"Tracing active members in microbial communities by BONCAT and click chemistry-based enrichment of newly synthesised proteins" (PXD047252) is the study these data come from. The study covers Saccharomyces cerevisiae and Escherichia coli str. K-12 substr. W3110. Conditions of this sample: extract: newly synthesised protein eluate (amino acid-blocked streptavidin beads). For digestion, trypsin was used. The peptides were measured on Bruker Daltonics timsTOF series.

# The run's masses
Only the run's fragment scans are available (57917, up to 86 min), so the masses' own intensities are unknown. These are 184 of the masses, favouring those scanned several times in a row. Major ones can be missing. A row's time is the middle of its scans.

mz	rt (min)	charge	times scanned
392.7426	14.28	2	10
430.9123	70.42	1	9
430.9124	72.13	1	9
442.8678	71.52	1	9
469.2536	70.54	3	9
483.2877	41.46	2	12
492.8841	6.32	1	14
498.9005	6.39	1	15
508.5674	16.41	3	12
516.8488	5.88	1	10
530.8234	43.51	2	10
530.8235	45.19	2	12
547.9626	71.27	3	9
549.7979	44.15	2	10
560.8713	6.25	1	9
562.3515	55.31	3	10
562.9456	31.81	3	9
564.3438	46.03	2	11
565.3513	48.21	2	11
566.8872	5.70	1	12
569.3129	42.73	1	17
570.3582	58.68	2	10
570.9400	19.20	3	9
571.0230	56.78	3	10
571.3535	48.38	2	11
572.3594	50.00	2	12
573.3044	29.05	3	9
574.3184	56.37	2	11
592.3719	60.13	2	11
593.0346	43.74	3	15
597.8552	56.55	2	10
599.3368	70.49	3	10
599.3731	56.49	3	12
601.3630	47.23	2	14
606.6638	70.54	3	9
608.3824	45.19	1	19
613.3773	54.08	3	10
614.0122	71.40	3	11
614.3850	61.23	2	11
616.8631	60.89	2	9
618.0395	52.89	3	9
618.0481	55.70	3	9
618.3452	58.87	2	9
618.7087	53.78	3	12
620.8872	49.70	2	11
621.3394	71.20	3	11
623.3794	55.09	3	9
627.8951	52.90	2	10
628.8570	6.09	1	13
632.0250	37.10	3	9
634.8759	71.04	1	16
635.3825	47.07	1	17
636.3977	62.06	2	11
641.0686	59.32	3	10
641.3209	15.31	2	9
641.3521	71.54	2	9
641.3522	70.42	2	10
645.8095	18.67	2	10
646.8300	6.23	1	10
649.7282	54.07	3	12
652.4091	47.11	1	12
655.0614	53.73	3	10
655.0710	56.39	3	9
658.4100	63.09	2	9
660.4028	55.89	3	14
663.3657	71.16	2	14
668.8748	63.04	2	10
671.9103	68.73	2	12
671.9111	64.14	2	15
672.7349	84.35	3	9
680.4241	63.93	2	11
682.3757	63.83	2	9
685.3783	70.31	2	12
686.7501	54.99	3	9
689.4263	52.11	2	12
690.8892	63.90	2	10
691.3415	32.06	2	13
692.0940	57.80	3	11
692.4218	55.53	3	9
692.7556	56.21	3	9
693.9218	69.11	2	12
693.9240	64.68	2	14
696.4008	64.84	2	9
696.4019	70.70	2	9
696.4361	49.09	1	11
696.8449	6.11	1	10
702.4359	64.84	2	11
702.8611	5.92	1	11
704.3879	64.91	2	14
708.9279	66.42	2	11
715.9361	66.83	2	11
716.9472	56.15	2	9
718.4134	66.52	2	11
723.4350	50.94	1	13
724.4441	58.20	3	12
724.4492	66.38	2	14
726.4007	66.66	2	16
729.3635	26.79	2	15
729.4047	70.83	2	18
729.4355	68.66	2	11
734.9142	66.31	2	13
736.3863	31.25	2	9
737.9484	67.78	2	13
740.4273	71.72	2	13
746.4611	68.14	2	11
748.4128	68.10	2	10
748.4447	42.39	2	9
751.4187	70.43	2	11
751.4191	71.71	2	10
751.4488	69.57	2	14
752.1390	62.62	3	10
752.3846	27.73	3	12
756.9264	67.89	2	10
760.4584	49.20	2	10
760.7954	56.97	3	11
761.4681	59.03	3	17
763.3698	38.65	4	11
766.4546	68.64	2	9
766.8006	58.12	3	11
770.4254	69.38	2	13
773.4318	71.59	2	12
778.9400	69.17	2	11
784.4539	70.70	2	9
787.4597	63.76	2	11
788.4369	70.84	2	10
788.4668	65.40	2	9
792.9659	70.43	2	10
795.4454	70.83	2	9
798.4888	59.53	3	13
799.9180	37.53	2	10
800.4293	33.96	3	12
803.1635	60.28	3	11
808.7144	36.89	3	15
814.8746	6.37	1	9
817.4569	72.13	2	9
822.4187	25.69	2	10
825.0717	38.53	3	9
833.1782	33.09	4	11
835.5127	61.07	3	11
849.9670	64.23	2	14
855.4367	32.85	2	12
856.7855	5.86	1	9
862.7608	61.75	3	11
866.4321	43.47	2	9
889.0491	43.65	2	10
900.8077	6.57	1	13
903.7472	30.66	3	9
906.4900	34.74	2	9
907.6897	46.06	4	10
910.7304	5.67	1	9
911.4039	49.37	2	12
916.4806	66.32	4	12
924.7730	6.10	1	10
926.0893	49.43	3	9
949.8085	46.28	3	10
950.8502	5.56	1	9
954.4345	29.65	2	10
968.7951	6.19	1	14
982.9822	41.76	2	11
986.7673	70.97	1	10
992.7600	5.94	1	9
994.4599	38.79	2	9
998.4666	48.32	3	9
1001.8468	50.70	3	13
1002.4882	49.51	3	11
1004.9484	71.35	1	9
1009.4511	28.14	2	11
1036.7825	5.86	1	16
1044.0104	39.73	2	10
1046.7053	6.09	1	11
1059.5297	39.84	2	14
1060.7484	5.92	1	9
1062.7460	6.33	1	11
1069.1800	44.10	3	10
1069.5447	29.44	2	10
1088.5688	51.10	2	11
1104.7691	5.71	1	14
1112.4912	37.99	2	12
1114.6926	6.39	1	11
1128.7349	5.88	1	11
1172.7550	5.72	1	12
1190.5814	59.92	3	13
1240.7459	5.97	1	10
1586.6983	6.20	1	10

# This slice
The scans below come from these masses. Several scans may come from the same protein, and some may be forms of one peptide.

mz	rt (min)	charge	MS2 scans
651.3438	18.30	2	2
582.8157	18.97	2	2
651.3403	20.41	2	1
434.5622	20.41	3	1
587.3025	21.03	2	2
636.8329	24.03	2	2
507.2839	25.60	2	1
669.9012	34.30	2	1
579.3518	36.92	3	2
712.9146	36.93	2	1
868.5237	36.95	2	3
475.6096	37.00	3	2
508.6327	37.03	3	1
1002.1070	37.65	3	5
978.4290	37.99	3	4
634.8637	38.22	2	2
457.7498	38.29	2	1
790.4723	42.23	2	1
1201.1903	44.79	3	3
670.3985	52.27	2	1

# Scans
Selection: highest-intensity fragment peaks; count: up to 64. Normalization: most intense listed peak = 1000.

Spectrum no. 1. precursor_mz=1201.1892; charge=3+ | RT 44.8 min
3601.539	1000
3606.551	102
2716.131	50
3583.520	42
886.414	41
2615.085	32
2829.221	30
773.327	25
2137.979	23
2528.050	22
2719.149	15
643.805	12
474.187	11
Matched peaks:
b5+ 474.187
y11++ 643.805
b8+ 773.327
b9+ 886.414
y18+ 2137.979
y21+ 2528.050
y22+ 2615.085
y23+ 2716.131
y24+ 2829.221
p+ 3601.539
Matches:
1. TDADAADLITSDC[Carbamidomethyl]DPYDSEFITGERTSEGFFR: tentative
Protein: Isocitrate lyase (aceA, P0A9G6), if the peptide is right

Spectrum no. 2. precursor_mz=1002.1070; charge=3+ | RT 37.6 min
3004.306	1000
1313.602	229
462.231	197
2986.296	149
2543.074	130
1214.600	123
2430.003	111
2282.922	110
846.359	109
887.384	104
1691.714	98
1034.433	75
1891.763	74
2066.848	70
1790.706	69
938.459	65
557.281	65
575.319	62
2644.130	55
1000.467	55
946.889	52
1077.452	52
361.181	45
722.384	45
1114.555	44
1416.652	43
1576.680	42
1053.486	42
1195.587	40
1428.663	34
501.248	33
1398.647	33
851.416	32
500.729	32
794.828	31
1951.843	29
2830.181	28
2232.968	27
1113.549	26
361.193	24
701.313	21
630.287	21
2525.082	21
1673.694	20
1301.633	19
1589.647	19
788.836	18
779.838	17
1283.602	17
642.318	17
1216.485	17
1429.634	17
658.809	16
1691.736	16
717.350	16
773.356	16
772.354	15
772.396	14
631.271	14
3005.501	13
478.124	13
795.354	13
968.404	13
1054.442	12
Matched peaks:
y3+ 361.181
y4+ 462.231
int(SDC[Carbamidomethyl]D) 478.124
b10++ 500.729
b11++ 557.281
y5+ 575.319
b6+ 630.287
b13-H2O++ 642.318
b7+ 701.313
y6+ 722.384
b8+ 772.354
b15-H2O++ 779.838
b15++ 788.836
y13++ 794.828
b16++ 846.359
y7+ 851.416
b9+ 887.384
y8+ 938.459
b10+ 1000.467
y9+ 1053.486
b20++ 1077.452
b11+ 1113.549
b12+ 1214.600
b13-H2O+ 1283.602
b13+ 1301.633
y11+ 1313.602
b14-H2O+ 1398.647
b14+ 1416.652
b15+ 1576.680
b16-H2O+ 1673.694
b16+ 1691.714
y15+ 1790.706
y16+ 1891.763
b18+ 1951.843
b19+ 2066.848
y19+ 2232.968
b21+ 2282.922
b22+ 2430.003
b23-H2O+ 2525.082
b23+ 2543.074
b24+ 2644.130
b26+ 2830.181
p+ 3004.306
Matches:
1. ARTDADAADLITSDC[Carbamidomethyl]DPYDSEFITGER: firm
Protein: Isocitrate lyase (aceA, P0A9G6)

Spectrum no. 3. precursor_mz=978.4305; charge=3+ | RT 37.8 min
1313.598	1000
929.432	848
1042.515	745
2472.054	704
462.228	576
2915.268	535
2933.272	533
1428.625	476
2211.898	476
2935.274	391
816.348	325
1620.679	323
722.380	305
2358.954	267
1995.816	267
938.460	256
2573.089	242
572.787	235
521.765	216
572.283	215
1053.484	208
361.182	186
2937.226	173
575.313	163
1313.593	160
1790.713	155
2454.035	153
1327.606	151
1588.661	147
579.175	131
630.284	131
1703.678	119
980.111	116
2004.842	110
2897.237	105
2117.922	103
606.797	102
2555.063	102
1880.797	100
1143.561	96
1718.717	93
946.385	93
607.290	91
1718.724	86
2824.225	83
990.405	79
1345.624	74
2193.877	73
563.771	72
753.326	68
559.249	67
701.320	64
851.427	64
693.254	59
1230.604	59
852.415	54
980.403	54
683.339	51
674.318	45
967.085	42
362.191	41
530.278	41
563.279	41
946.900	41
Relative to scan 2, this peptide measures about 71.03 Da lighter. Shared peaks include scan 2's y4+, y5+, y6+, y7+, y8+, y9+, y11+ and y15+. Shifted by that mass: that scan's b6+ to 559.249 (b5+ here), b7+ to 630.284 (b6+ here), b8+ to 701.320 (b7+ here), b9+ to 816.348 (b8+ here), b10+ to 929.432 (b9+ here).
Matched peaks:
y3+ 361.182
y4+ 462.228
b10++ 521.765
b5+ 559.249
b11-H2O++ 563.279
b11-NH3++ 563.771
b11++ 572.283
b11++ isotope 572.787
y5+ 575.313
b12-H2O++ 606.797
b12-NH3++ 607.290
b6+ 630.284
b7+ 701.320
y6+ 722.380
b14++ 753.326
b8+ 816.348
y7+ 851.427
b9+ 929.432
y8+ 938.460
y16++ 946.385
b10+ 1042.515
y9+ 1053.484
b11+ 1143.561
b12+ 1230.604
y11+ 1313.598
b13-H2O+ 1327.606
b13+ 1345.624
y12+ 1428.625
y13+ 1588.661
b15+ 1620.679
y14+ 1703.678
y15+ 1790.713
b17+ 1880.797
b18+ 1995.816
y17+ 2004.842
y18+ 2117.922
b20-H2O+ 2193.877
b20+ 2211.898
b21+ 2358.954
b22-H2O+ 2454.035
b22+ 2472.054
b23-H2O+ 2555.063
b23+ 2573.089
p+ 2933.272
Matches:
1. RTDADAADLITSDC[Carbamidomethyl]DPYDSEFITGER: firm
Protein: Isocitrate lyase (aceA, P0A9G6)

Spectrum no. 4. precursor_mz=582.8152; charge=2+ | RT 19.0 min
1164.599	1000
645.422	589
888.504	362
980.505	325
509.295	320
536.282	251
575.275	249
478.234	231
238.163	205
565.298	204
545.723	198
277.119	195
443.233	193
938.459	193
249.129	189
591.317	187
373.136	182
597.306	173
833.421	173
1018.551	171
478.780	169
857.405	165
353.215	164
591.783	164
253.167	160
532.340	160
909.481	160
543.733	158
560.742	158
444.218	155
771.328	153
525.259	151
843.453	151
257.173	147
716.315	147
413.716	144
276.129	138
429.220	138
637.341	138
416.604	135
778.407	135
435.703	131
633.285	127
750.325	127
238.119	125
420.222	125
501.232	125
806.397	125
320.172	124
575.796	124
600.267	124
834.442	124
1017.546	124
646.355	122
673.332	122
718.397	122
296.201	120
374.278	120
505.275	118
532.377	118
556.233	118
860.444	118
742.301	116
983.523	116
Matched peaks:
b2+ 277.119
y3+ 374.278
y5+ 532.340
b5+ 633.285
y6+ 645.422
y8+ 888.504
y9+ 1017.546
Matches:
1. FEDQLASVKK: fair
Protein: Isocitrate lyase (aceA, P0A9G6), if the peptide is right

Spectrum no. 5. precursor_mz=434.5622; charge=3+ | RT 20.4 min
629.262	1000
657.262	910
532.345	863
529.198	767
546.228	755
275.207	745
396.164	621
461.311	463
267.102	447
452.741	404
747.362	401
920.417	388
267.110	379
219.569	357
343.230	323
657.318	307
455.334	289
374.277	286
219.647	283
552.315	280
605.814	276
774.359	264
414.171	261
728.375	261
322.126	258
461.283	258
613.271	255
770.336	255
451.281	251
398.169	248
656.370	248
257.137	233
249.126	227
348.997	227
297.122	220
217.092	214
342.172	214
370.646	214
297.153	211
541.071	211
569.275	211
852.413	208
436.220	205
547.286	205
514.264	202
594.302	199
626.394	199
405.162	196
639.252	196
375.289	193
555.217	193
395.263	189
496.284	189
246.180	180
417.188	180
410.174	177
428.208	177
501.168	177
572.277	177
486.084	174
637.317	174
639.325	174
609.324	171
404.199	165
Matched peaks:
a2+ 257.137
y2+ 275.207
y3+ 374.277
b3-H2O+ 396.164
b3+ 414.171
y4+ 461.311
b4+ 529.198
y5+ 532.345
b5-H2O+ 639.252
b5+ 657.262
b6+ 770.336
Matches:
1. HFEDQLASVKK: firm
Protein: Isocitrate lyase (aceA, P0A9G6)

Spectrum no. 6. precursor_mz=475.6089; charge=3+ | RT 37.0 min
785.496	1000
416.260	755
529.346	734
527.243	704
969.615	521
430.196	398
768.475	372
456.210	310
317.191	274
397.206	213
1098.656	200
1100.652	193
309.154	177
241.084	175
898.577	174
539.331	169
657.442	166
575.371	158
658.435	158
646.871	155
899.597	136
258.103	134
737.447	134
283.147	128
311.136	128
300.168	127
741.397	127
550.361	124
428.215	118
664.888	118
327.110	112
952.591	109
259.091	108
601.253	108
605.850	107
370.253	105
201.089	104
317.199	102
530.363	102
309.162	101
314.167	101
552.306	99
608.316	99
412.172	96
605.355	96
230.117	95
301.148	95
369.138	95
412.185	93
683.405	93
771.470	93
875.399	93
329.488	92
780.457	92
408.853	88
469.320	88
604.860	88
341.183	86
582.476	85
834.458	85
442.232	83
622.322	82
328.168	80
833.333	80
Matched peaks:
y3-NH3+ 300.168
b3-H2O+ 309.154
int(EAI) 314.167
y3+ 317.191
y4+ 416.260
a4+ 428.215
b4+ 456.210
b5+ 527.243
y5+ 529.346
y11-H2O++ 604.860
y11-NH3++ 605.355
b6-H2O+ 622.322
y6+ 657.442
y7-NH3+ 768.475
y7+ 785.496
y8+ 898.577
y9-NH3+ 952.591
y9+ 969.615
y10+ 1098.656
Matches:
1. PTQEAIQKLVAAR: firm
Protein: Isocitrate lyase (aceA, P0A9G6)

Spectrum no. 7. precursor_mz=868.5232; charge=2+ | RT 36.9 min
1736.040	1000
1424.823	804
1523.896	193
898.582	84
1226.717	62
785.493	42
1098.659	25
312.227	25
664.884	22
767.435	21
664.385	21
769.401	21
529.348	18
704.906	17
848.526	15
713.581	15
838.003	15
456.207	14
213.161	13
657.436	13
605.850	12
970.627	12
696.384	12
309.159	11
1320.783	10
Compared with scan 6, the neutral mass is about 311.23 Da heavier. The peaks in common include scan 6's y5+, y6+, y7+, y8+ and y10+. Moved by the same mass: scan 6's b4+ to 767.435 (b7+ here).
Matched peaks:
b2+ 213.161
b3+ 312.227
int(PTQE) 456.207
y5+ 529.348
y6+ 657.436
y12++ 664.385
y12++ isotope 664.884
b7+ 767.435
y7+ 785.493
y8+ 898.582
y10+ 1098.659
y11+ 1226.717
b12+ 1320.783
y13+ 1424.823
y14+ 1523.896
p+ 1736.040
Matches:
1. VLVPTQEAIQKLVAAR: firm
Protein: Isocitrate lyase (aceA, P0A9G6)

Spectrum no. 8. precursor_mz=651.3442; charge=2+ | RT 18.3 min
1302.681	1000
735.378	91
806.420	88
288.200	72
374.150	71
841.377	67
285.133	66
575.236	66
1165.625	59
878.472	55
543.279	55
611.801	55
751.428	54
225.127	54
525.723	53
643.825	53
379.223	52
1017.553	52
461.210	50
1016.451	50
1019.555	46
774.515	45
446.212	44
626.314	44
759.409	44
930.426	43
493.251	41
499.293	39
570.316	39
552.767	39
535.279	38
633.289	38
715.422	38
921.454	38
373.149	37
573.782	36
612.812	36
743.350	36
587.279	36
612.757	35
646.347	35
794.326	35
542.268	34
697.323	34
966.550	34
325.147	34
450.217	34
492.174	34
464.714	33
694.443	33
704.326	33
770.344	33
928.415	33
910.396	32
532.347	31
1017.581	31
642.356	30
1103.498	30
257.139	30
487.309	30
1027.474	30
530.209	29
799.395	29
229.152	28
Matched peaks:
a2+ 257.139
b2+ 285.133
b8++ 464.714
y5+ 532.347
b6+ 770.344
b7+ 841.377
b8-H2O+ 910.396
b8+ 928.415
y9+ 1017.553
b9+ 1027.474
Matches:
1. HFEDQLASVKK: tentative
Protein: Isocitrate lyase (aceA, P0A9G6), if the peptide is right

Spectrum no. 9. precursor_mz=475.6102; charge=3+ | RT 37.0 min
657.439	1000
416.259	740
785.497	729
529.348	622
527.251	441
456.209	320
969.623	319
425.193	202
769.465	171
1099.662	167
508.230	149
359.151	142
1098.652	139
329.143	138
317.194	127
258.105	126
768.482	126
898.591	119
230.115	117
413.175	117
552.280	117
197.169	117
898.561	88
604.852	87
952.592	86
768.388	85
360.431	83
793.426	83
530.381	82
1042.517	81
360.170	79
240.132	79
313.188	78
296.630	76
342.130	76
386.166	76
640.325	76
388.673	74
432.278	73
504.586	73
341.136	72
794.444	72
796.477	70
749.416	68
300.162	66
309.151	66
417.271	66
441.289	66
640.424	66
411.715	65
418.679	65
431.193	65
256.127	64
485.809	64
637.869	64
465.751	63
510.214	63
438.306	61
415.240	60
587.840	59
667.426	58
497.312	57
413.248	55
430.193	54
The same precursor as scan 6 and at about the same time. Shared peaks include that scan's y3+, y4+, y5+, y6+, y7+, y8+, y9+ and y10+.
Matched peaks:
int(TQ) 230.115
y3-NH3+ 300.162
b3-H2O+ 309.151
int(AIQ) 313.188
y3+ 317.194
int(QEA) 329.143
y4+ 416.259
int(TQEA) 430.193
y8-NH3++ 441.289
b4+ 456.209
b5-NH3+ 510.214
b5+ 527.251
y5+ 529.348
y11-H2O++ 604.852
b6+ 640.325
y6-NH3+ 640.424
y6+ 657.439
b7+ 768.388
y7-NH3+ 768.482
y7+ 785.497
y8+ 898.591
y9-NH3+ 952.592
y9+ 969.623
y10+ 1098.652
y10+ isotope 1099.662
Matches:
1. PTQEAIQKLVAAR: firm
Protein: Isocitrate lyase (aceA, P0A9G6)

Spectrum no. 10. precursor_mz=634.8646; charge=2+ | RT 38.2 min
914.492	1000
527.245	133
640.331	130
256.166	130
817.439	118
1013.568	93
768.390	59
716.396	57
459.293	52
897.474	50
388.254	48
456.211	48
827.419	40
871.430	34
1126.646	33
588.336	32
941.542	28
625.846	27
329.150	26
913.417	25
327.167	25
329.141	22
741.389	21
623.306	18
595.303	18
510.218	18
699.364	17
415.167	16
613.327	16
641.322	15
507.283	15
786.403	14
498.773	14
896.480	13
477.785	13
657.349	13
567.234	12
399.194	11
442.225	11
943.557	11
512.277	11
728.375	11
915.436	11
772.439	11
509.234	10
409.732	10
Matched peaks:
b2+ 256.166
int(PTQ) 327.167
y3+ 388.254
int(PTQE) 456.211
y4+ 459.293
y9-NH3++ 498.773
y9++ 507.283
int(PTQEA) 527.245
y5+ 588.336
int(PTQEAI) 640.331
y6-NH3+ 699.364
y6+ 716.396
y7+ 817.439
y8-H2O+ 896.480
y8-NH3+ 897.474
y8+ 914.492
y9+ 1013.568
y10+ 1126.646
Matches:
1. [Carbamyl]-VLVPTQEAIQK: good
Protein: Isocitrate lyase (aceA, P0A9G6)

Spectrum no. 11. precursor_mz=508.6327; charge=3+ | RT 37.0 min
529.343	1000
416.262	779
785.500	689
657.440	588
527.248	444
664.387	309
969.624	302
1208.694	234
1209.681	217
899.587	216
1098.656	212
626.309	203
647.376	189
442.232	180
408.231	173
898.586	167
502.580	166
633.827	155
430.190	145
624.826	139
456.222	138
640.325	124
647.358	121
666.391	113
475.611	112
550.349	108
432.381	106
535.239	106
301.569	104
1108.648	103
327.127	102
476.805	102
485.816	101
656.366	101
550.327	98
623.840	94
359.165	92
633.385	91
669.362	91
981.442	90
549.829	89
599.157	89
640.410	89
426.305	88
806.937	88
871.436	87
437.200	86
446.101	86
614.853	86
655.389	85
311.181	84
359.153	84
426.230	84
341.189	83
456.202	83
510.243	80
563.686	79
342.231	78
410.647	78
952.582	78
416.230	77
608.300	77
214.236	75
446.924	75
Relative to scan 9, the neutral mass is about 99.07 Da heavier. Shared peaks include that scan's y4+, y5+, y6+, y7+, y8+, y9+ and y10+. Moved by the same mass: scan 9's b5+ to 626.309 (b6+ here).
Matched peaks:
int(TQE) 359.153
b4-H2O+ 408.231
y4+ 416.262
b4+ 426.230
int(TQEA) 430.190
int(QEAI) 442.232
y13+++ 475.611
y9-NH3++ 476.805
int(PTQEA) 527.248
y5+ 529.343
y10++ 549.829
y10++ isotope 550.327
b6-H2O+ 608.300
b6+ 626.309
int(PTQEAI) 640.325
y6-NH3+ 640.410
y12-H2O++ 655.389
y6+ 657.440
y12++ 664.387
b13-H2O++ 666.391
y7+ 785.500
y8+ 898.586
y9-NH3+ 952.582
y9+ 969.624
y10+ 1098.656
b10+ 1108.648
y11-H2O+ 1208.694
y11-NH3+ 1209.681
Matches:
1. VPTQEAIQKLVAAR: firm
Protein: Isocitrate lyase (aceA, P0A9G6)

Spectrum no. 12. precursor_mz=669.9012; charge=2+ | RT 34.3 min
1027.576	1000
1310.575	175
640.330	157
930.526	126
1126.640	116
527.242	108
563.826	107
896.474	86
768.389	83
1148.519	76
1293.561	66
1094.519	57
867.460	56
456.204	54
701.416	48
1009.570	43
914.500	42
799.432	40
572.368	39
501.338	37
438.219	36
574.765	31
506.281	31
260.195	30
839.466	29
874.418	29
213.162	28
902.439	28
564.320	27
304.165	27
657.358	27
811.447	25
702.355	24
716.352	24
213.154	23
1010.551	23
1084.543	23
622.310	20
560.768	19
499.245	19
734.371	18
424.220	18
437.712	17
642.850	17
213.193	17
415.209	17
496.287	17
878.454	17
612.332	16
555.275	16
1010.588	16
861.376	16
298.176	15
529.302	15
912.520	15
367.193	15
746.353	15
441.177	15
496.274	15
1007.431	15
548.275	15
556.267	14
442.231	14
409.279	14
Against scan 7, the neutral mass is about 397.24 Da lighter. Recurring here: scan 7's b2+. Shifted by that mass: scan 7's y6+ to 260.195 (y2+ here), y8+ to 501.338 (y4+ here), y10+ to 701.416 (y6+ here), y13+ to 1027.576 (y9+ here), y14+ to 1126.640 (y10+ here).
Matched peaks:
b2+ 213.162
y2+ 260.195
int(VPT) 298.176
b4+ 409.279
int(QEAI) 442.231
int(PTQE) 456.204
y4+ 501.338
int(PTQEA) 527.242
y10++ 563.826
y5+ 572.368
int(PTQEAI) 640.330
y6+ 701.416
y8-H2O+ 912.520
y8+ 930.526
y9-H2O+ 1009.570
y9-NH3+ 1010.551
y9+ 1027.576
y10+ 1126.640
Matches:
1. VLVPTQEAIQKL: firm
Protein: Isocitrate lyase (aceA, P0A9G6)

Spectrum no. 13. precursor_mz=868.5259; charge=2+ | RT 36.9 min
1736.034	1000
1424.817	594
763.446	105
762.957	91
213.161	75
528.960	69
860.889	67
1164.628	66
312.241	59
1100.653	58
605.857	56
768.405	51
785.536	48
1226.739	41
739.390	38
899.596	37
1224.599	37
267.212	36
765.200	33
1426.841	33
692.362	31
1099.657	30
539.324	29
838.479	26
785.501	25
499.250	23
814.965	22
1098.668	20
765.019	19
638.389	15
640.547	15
The same precursor as scan 7 and at about the same time. Recurring here: scan 7's b2+, y7+, y10+, y11+ and y13+.
Matched peaks:
b2+ 213.161
b6+ 638.389
y7+ 785.501
b8+ 838.479
y10+ 1098.668
y11+ 1226.739
y13+ 1424.817
Matches:
1. VLVPTQEAIQKLVAAR: good
Protein: Isocitrate lyase (aceA, P0A9G6)

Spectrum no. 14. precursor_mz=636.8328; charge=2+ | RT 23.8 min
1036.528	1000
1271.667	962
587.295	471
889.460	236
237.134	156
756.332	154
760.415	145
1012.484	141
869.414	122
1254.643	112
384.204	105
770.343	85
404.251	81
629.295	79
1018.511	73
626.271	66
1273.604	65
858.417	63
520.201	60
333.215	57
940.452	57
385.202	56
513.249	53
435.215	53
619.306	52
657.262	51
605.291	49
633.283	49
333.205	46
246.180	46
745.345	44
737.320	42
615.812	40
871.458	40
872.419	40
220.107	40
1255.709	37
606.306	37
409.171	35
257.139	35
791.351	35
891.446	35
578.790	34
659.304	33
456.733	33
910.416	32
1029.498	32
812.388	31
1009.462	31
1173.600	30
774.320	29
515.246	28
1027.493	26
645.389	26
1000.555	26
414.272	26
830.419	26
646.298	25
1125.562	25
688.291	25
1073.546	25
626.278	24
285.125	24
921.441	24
Matched peaks:
b2+ 237.134
y2+ 246.180
y3+ 333.215
b3+ 384.204
y4+ 404.251
b7++ 435.215
b4+ 513.249
int(FEDQ) 520.201
y10-NH3++ 578.790
y10++ 587.295
y6+ 645.389
b6+ 756.332
y7+ 760.415
b7+ 869.414
y8-H2O+ 871.458
y8-NH3+ 872.419
y8+ 889.460
b8+ 940.452
b9-H2O+ 1009.462
y9-H2O+ 1018.511
b9+ 1027.493
y9+ 1036.528
y10+ 1173.600
Matches:
1. VHFEDQLASVK: firm
Protein: Isocitrate lyase (aceA, P0A9G6)

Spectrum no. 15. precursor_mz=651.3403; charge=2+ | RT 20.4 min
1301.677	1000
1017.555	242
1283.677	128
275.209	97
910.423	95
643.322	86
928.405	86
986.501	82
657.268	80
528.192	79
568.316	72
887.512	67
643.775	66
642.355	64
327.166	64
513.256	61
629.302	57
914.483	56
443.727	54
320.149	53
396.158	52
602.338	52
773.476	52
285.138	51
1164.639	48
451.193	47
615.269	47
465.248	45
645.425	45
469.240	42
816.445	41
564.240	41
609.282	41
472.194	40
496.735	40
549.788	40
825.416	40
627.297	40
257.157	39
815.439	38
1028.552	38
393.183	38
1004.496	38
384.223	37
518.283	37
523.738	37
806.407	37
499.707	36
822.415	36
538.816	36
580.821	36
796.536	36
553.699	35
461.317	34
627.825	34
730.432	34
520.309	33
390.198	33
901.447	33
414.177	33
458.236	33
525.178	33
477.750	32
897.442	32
The same neutral mass as scan 5, at another charge and at about the same time. Recurring here: scan 5's b3+, b5+, y2+ and y4+.
Matched peaks:
y2+ 275.209
b2+ 285.138
b3+ 414.177
y4+ 461.317
y6+ 645.425
b5+ 657.268
y7+ 773.476
b8-H2O+ 910.423
b8+ 928.405
y9+ 1017.555
y10+ 1164.639
Matches:
1. HFEDQLASVKK: firm
Protein: Isocitrate lyase (aceA, P0A9G6)

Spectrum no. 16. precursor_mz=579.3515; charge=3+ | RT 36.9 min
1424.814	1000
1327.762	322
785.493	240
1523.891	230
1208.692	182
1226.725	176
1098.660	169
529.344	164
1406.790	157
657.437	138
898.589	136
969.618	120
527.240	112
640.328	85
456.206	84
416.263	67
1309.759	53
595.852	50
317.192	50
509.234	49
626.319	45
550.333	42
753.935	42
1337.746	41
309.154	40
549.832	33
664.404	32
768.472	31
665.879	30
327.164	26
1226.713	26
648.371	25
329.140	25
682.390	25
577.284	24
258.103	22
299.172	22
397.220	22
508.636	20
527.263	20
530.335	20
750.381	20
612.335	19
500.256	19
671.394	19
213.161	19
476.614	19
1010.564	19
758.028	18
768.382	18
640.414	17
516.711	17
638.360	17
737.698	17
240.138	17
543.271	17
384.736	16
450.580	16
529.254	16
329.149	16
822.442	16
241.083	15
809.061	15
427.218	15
Same neutral mass as scan 7, at another charge and at about the same time. Recurring here: that scan's y5+, y6+, y7+, y8+, y10+, y11+, y13+ and y14+.
Matched peaks:
b2+ 213.161
int(PTQ-H2O) 309.154
y3+ 317.192
int(PTQ) 327.164
y7-NH3++ 384.736
y4+ 416.263
int(PTQE) 456.206
y14+++ 508.636
y5+ 529.344
y10++ 549.832
y10++ isotope 550.333
b11-NH3++ 595.852
int(PTQEAI) 640.328
y6-NH3+ 640.414
y6+ 657.437
y14-NH3++ 753.935
y7-NH3+ 768.472
y7+ 785.493
y8+ 898.589
y9+ 969.618
y10+ 1098.660
y11-H2O+ 1208.692
y11+ 1226.725
y12-H2O+ 1309.759
y12+ 1327.762
y13-H2O+ 1406.790
y13+ 1424.814
y14+ 1523.891
Matches:
1. VLVPTQEAIQKLVAAR: firm
Protein: Isocitrate lyase (aceA, P0A9G6)

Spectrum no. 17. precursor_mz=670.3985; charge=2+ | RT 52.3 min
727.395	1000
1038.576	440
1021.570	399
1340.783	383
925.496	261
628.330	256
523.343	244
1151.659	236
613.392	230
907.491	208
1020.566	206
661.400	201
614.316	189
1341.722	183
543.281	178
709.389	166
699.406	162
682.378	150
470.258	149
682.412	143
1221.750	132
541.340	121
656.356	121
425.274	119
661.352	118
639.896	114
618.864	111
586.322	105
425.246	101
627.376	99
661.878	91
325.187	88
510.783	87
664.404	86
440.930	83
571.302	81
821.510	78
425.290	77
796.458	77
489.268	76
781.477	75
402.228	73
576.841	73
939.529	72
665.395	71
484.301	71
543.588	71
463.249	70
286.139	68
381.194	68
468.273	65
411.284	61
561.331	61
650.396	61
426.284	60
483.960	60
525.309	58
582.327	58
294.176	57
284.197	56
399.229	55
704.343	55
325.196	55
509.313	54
Matched peaks:
y3-H2O+ 284.197
int(ADV) 286.139
int(PTLL) 425.274
b5+ 470.258
b6+ 571.302
y6+ 613.392
b7+ 628.330
p-NH3++ 661.878
b8-H2O+ 709.389
b8+ 727.395
b10-H2O+ 907.491
b10+ 925.496
b11-H2O+ 1020.566
b11+ 1038.576
b12+ 1151.659
Matches:
1. LAADVTGVPTLLVA: firm
Protein: Isocitrate lyase (aceA, P0A9G6)

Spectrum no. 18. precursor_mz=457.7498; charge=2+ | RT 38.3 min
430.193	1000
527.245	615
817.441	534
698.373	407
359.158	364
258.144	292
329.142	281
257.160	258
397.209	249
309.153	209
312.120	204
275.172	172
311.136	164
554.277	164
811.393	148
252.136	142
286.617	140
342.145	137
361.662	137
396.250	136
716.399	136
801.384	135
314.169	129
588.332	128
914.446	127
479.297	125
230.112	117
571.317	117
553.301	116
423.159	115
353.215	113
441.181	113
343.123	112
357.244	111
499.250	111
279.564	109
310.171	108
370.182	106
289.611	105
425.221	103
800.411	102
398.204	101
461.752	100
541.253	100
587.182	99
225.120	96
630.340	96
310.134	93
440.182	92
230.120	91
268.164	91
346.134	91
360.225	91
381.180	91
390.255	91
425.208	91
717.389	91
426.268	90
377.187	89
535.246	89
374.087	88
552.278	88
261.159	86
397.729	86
Against scan 6, the neutral mass is about 510.32 Da lighter. Shared peaks include scan 6's b5+. Moved by the same mass: that scan's y7+ to 275.172 (y2+ here), y10+ to 588.332 (y5+ here).
Matched peaks:
y2-H2O+ 257.160
y2-NH3+ 258.144
y2+ 275.172
b3-H2O+ 309.153
b3-NH3+ 310.134
int(EAI) 314.169
int(TQE) 359.158
int(TQEA) 430.193
a5+ 499.250
b5+ 527.245
y5-NH3+ 571.317
y5+ 588.332
y6-H2O+ 698.373
y6+ 716.399
y7-NH3+ 800.411
y7+ 817.441
Matches:
1. PTQEAIQK: firm
Protein: Isocitrate lyase (aceA, P0A9G6)

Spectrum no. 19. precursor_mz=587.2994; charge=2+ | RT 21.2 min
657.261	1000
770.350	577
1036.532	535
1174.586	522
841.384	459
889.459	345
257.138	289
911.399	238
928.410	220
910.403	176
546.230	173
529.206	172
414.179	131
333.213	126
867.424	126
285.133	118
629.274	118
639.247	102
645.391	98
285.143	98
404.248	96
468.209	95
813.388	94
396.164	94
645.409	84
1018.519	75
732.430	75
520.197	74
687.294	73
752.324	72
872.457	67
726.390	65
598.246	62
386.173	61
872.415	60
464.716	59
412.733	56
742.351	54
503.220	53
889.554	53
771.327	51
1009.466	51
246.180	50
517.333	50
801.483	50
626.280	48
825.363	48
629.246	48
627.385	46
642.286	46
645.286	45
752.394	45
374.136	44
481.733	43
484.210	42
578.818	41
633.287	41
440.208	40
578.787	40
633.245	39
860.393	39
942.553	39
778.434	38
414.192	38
Compared with scan 14, the neutral mass is about 99.07 Da lighter. The peaks in common include that scan's y2+, y3+, y4+, y6+, y8+ and y9+. Shifted by that mass: scan 14's b3+ to 285.133 (b2+ here), b4+ to 414.179 (b3+ here), b6+ to 657.261 (b5+ here), b7+ to 770.350 (b6+ here), b8+ to 841.384 (b7+ here).
Matched peaks:
y2+ 246.180
a2+ 257.138
b2+ 285.133
y3+ 333.213
b3-H2O+ 396.164
y4+ 404.248
b3+ 414.179
b8++ 464.716
y5+ 517.333
b4+ 529.206
p-NH3++ 578.787
y6-H2O+ 627.385
b5-H2O+ 639.247
y6+ 645.391
b5+ 657.261
a6+ 742.351
b6-H2O+ 752.324
b6+ 770.350
a7+ 813.388
b7+ 841.384
y8+ 889.459
b8-H2O+ 910.403
b8-NH3+ 911.399
b8+ 928.410
b9-H2O+ 1009.466
y9-H2O+ 1018.519
y9+ 1036.532
Matches:
1. HFEDQLASVK: firm
Protein: Isocitrate lyase (aceA, P0A9G6)

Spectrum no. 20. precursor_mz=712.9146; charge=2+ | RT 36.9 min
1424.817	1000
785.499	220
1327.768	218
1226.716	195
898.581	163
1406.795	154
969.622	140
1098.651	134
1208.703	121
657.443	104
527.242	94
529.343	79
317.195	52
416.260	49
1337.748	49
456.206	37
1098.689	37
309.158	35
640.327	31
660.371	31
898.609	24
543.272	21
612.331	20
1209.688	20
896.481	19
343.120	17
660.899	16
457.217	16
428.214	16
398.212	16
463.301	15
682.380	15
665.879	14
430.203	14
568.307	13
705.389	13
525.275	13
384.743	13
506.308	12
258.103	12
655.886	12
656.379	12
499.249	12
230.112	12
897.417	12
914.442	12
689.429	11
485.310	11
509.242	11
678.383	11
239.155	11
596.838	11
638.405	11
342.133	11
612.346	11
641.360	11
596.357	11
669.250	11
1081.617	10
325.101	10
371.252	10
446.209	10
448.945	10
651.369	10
The same neutral mass as scan 9, in a different charge state and at about the same time. The peaks in common include that scan's y3+, y4+, y5+, y6+, y7+, y8+, y9+ and y10+.
Matched peaks:
int(TQ) 230.112
b3-H2O+ 309.158
y3+ 317.195
y7-NH3++ 384.743
y4+ 416.260
a4+ 428.214
b4+ 456.206
y9++ 485.310
a5+ 499.249
b5-H2O+ 509.242
b5+ 527.242
y5+ 529.343
a6+ 612.331
b6+ 640.327
y6+ 657.443
y7+ 785.499
b8+ 896.481
y8+ 898.581
y9+ 969.622
y10-NH3+ 1081.617
y10+ 1098.651
y11-H2O+ 1208.703
y11-NH3+ 1209.688
y11+ 1226.716
y12+ 1327.768
p+ 1424.817
Matches:
1. PTQEAIQKLVAAR: firm
Protein: Isocitrate lyase (aceA, P0A9G6)

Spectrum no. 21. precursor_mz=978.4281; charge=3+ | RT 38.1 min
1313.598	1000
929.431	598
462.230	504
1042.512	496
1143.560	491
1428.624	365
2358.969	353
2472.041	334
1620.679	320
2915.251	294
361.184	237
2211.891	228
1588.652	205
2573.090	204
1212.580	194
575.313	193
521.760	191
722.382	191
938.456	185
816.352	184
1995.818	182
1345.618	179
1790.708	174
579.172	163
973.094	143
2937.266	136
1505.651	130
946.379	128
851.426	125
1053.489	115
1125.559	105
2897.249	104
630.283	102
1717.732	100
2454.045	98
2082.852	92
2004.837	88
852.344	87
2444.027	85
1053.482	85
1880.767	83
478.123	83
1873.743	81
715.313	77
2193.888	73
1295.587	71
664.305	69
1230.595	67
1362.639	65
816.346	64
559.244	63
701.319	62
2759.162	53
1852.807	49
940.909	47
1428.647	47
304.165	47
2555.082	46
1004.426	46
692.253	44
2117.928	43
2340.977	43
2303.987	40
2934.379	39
The same precursor as scan 3 and at about the same time. The peaks in common include that scan's y9+, y11+, y12+, y13+, y15+, y16++, y17+ and y18+.
Matched peaks:
y3+ 361.184
y4+ 462.230
int(SDC[Carbamidomethyl]D) 478.123
b10++ 521.760
b5+ 559.244
y5+ 575.313
b6+ 630.283
b13-H2O++ 664.305
b7+ 701.319
y6+ 722.382
b8+ 816.346
y7+ 851.426
y14++ 852.344
b9+ 929.431
y8+ 938.456
y16++ 946.379
b10+ 1042.512
y9+ 1053.482
b11-H2O+ 1125.559
b11+ 1143.560
b12-H2O+ 1212.580
b12+ 1230.595
y11-H2O+ 1295.587
y11+ 1313.598
b13+ 1345.618
y12+ 1428.624
b14+ 1505.651
y13+ 1588.652
b15+ 1620.679
b16+ 1717.732
y15+ 1790.708
y16-H2O+ 1873.743
b18+ 1995.818
y17+ 2004.837
b19+ 2082.852
y18+ 2117.928
b20-H2O+ 2193.888
b20+ 2211.891
y20+ 2303.987
b21+ 2358.969
b22-H2O+ 2454.045
b22+ 2472.041
b23-H2O+ 2555.082
b23+ 2573.090
b25+ 2759.162
Matches:
1. RTDADAADLITSDC[Carbamidomethyl]DPYDSEFITGER: firm
Protein: Isocitrate lyase (aceA, P0A9G6)

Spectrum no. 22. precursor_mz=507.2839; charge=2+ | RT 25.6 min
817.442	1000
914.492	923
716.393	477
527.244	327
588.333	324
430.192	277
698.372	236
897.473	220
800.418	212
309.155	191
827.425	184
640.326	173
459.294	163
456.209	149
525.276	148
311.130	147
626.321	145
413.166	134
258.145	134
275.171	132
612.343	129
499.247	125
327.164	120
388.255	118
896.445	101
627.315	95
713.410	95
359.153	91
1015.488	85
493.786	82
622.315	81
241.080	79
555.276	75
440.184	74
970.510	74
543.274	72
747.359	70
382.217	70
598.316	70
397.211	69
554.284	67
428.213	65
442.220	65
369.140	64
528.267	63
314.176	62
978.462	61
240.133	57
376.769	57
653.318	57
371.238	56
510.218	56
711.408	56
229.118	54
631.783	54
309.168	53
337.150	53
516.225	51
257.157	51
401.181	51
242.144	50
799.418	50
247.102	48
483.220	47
Relative to scan 18, this peptide measures about 99.07 Da heavier. Recurring here: that scan's y2+, y5+, y6+ and y7+.
Matched peaks:
y2-NH3+ 258.145
y2+ 275.171
int(PTQ-H2O) 309.155
int(PTQ) 327.164
int(TQE) 359.153
y3+ 388.255
int(TQEA) 430.192
int(PTQE) 456.209
y4+ 459.294
int(PTQEA) 527.244
b5+ 555.276
y5+ 588.333
int(PTQEAI) 640.326
y6+ 716.393
y7-NH3+ 800.418
y7+ 817.442
y8-NH3+ 897.473
y8+ 914.492
Matches:
1. VPTQEAIQK: firm
Protein: Isocitrate lyase (aceA, P0A9G6)

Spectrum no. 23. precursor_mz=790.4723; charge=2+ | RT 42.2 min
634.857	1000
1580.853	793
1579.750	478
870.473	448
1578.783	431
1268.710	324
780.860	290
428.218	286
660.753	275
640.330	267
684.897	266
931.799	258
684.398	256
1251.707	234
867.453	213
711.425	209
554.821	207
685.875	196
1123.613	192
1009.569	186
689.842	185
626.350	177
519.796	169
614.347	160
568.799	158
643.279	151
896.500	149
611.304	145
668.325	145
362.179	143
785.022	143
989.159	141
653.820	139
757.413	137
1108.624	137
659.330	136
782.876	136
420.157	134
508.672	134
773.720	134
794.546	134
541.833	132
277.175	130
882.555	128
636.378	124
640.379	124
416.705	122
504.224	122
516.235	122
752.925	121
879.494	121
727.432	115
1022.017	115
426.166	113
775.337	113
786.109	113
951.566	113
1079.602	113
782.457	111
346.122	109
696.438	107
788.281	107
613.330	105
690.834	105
Matched peaks:
y12-NH3++ 626.350
y12++ 634.857
y13++ 684.398
y13++ isotope 684.897
b10+ 1079.602
y12-NH3+ 1251.707
y12+ 1268.710
Matches:
1. VLVPTQEAIQKLVAA: tentative
Protein: Isocitrate lyase (aceA, P0A9G6), if the peptide is right

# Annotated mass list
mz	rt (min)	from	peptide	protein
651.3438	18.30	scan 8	HFEDQLASVKK (uncertain)	aceA, if the peptide is right
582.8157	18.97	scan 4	FEDQLASVKK (uncertain)	aceA, if the peptide is right
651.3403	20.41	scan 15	HFEDQLASVKK	aceA
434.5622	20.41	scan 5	HFEDQLASVKK	aceA
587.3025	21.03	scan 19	HFEDQLASVK	aceA
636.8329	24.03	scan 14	VHFEDQLASVK	aceA
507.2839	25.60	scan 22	VPTQEAIQK	aceA
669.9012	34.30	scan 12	VLVPTQEAIQKL	aceA
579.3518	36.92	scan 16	VLVPTQEAIQKLVAAR	aceA
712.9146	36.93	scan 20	PTQEAIQKLVAAR	aceA
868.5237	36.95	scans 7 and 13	VLVPTQEAIQKLVAAR	aceA
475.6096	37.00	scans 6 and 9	PTQEAIQKLVAAR	aceA
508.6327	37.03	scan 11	VPTQEAIQKLVAAR	aceA
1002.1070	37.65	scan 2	ARTDADAADLITSDC[Carbamidomethyl]DPYDSEFITGER	aceA
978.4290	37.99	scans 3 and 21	RTDADAADLITSDC[Carbamidomethyl]DPYDSEFITGER	aceA
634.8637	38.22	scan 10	[Carbamyl]-VLVPTQEAIQK	aceA
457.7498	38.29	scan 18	PTQEAIQK	aceA
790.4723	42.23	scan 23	VLVPTQEAIQKLVAA (only a guess)	aceA, if the peptide is right
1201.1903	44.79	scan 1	TDADAADLITSDC[Carbamidomethyl]DPYDSEFITGERTSEGFFR (uncertain)	aceA, if the peptide is right
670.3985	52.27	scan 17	LAADVTGVPTLLVA	aceA

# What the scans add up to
- Scans 2, 3, 5, 6, 7, 9, 10, 11, 12, 13, 14, 15, 16, 17, 18, 19, 20, 21 and 22: 13 peptides of Isocitrate lyase (aceA, P0A9G6). These scans cover residues 183-194 and 202-257 of its 434 residues. Scans 1, 4, 8 and 23 may belong here too.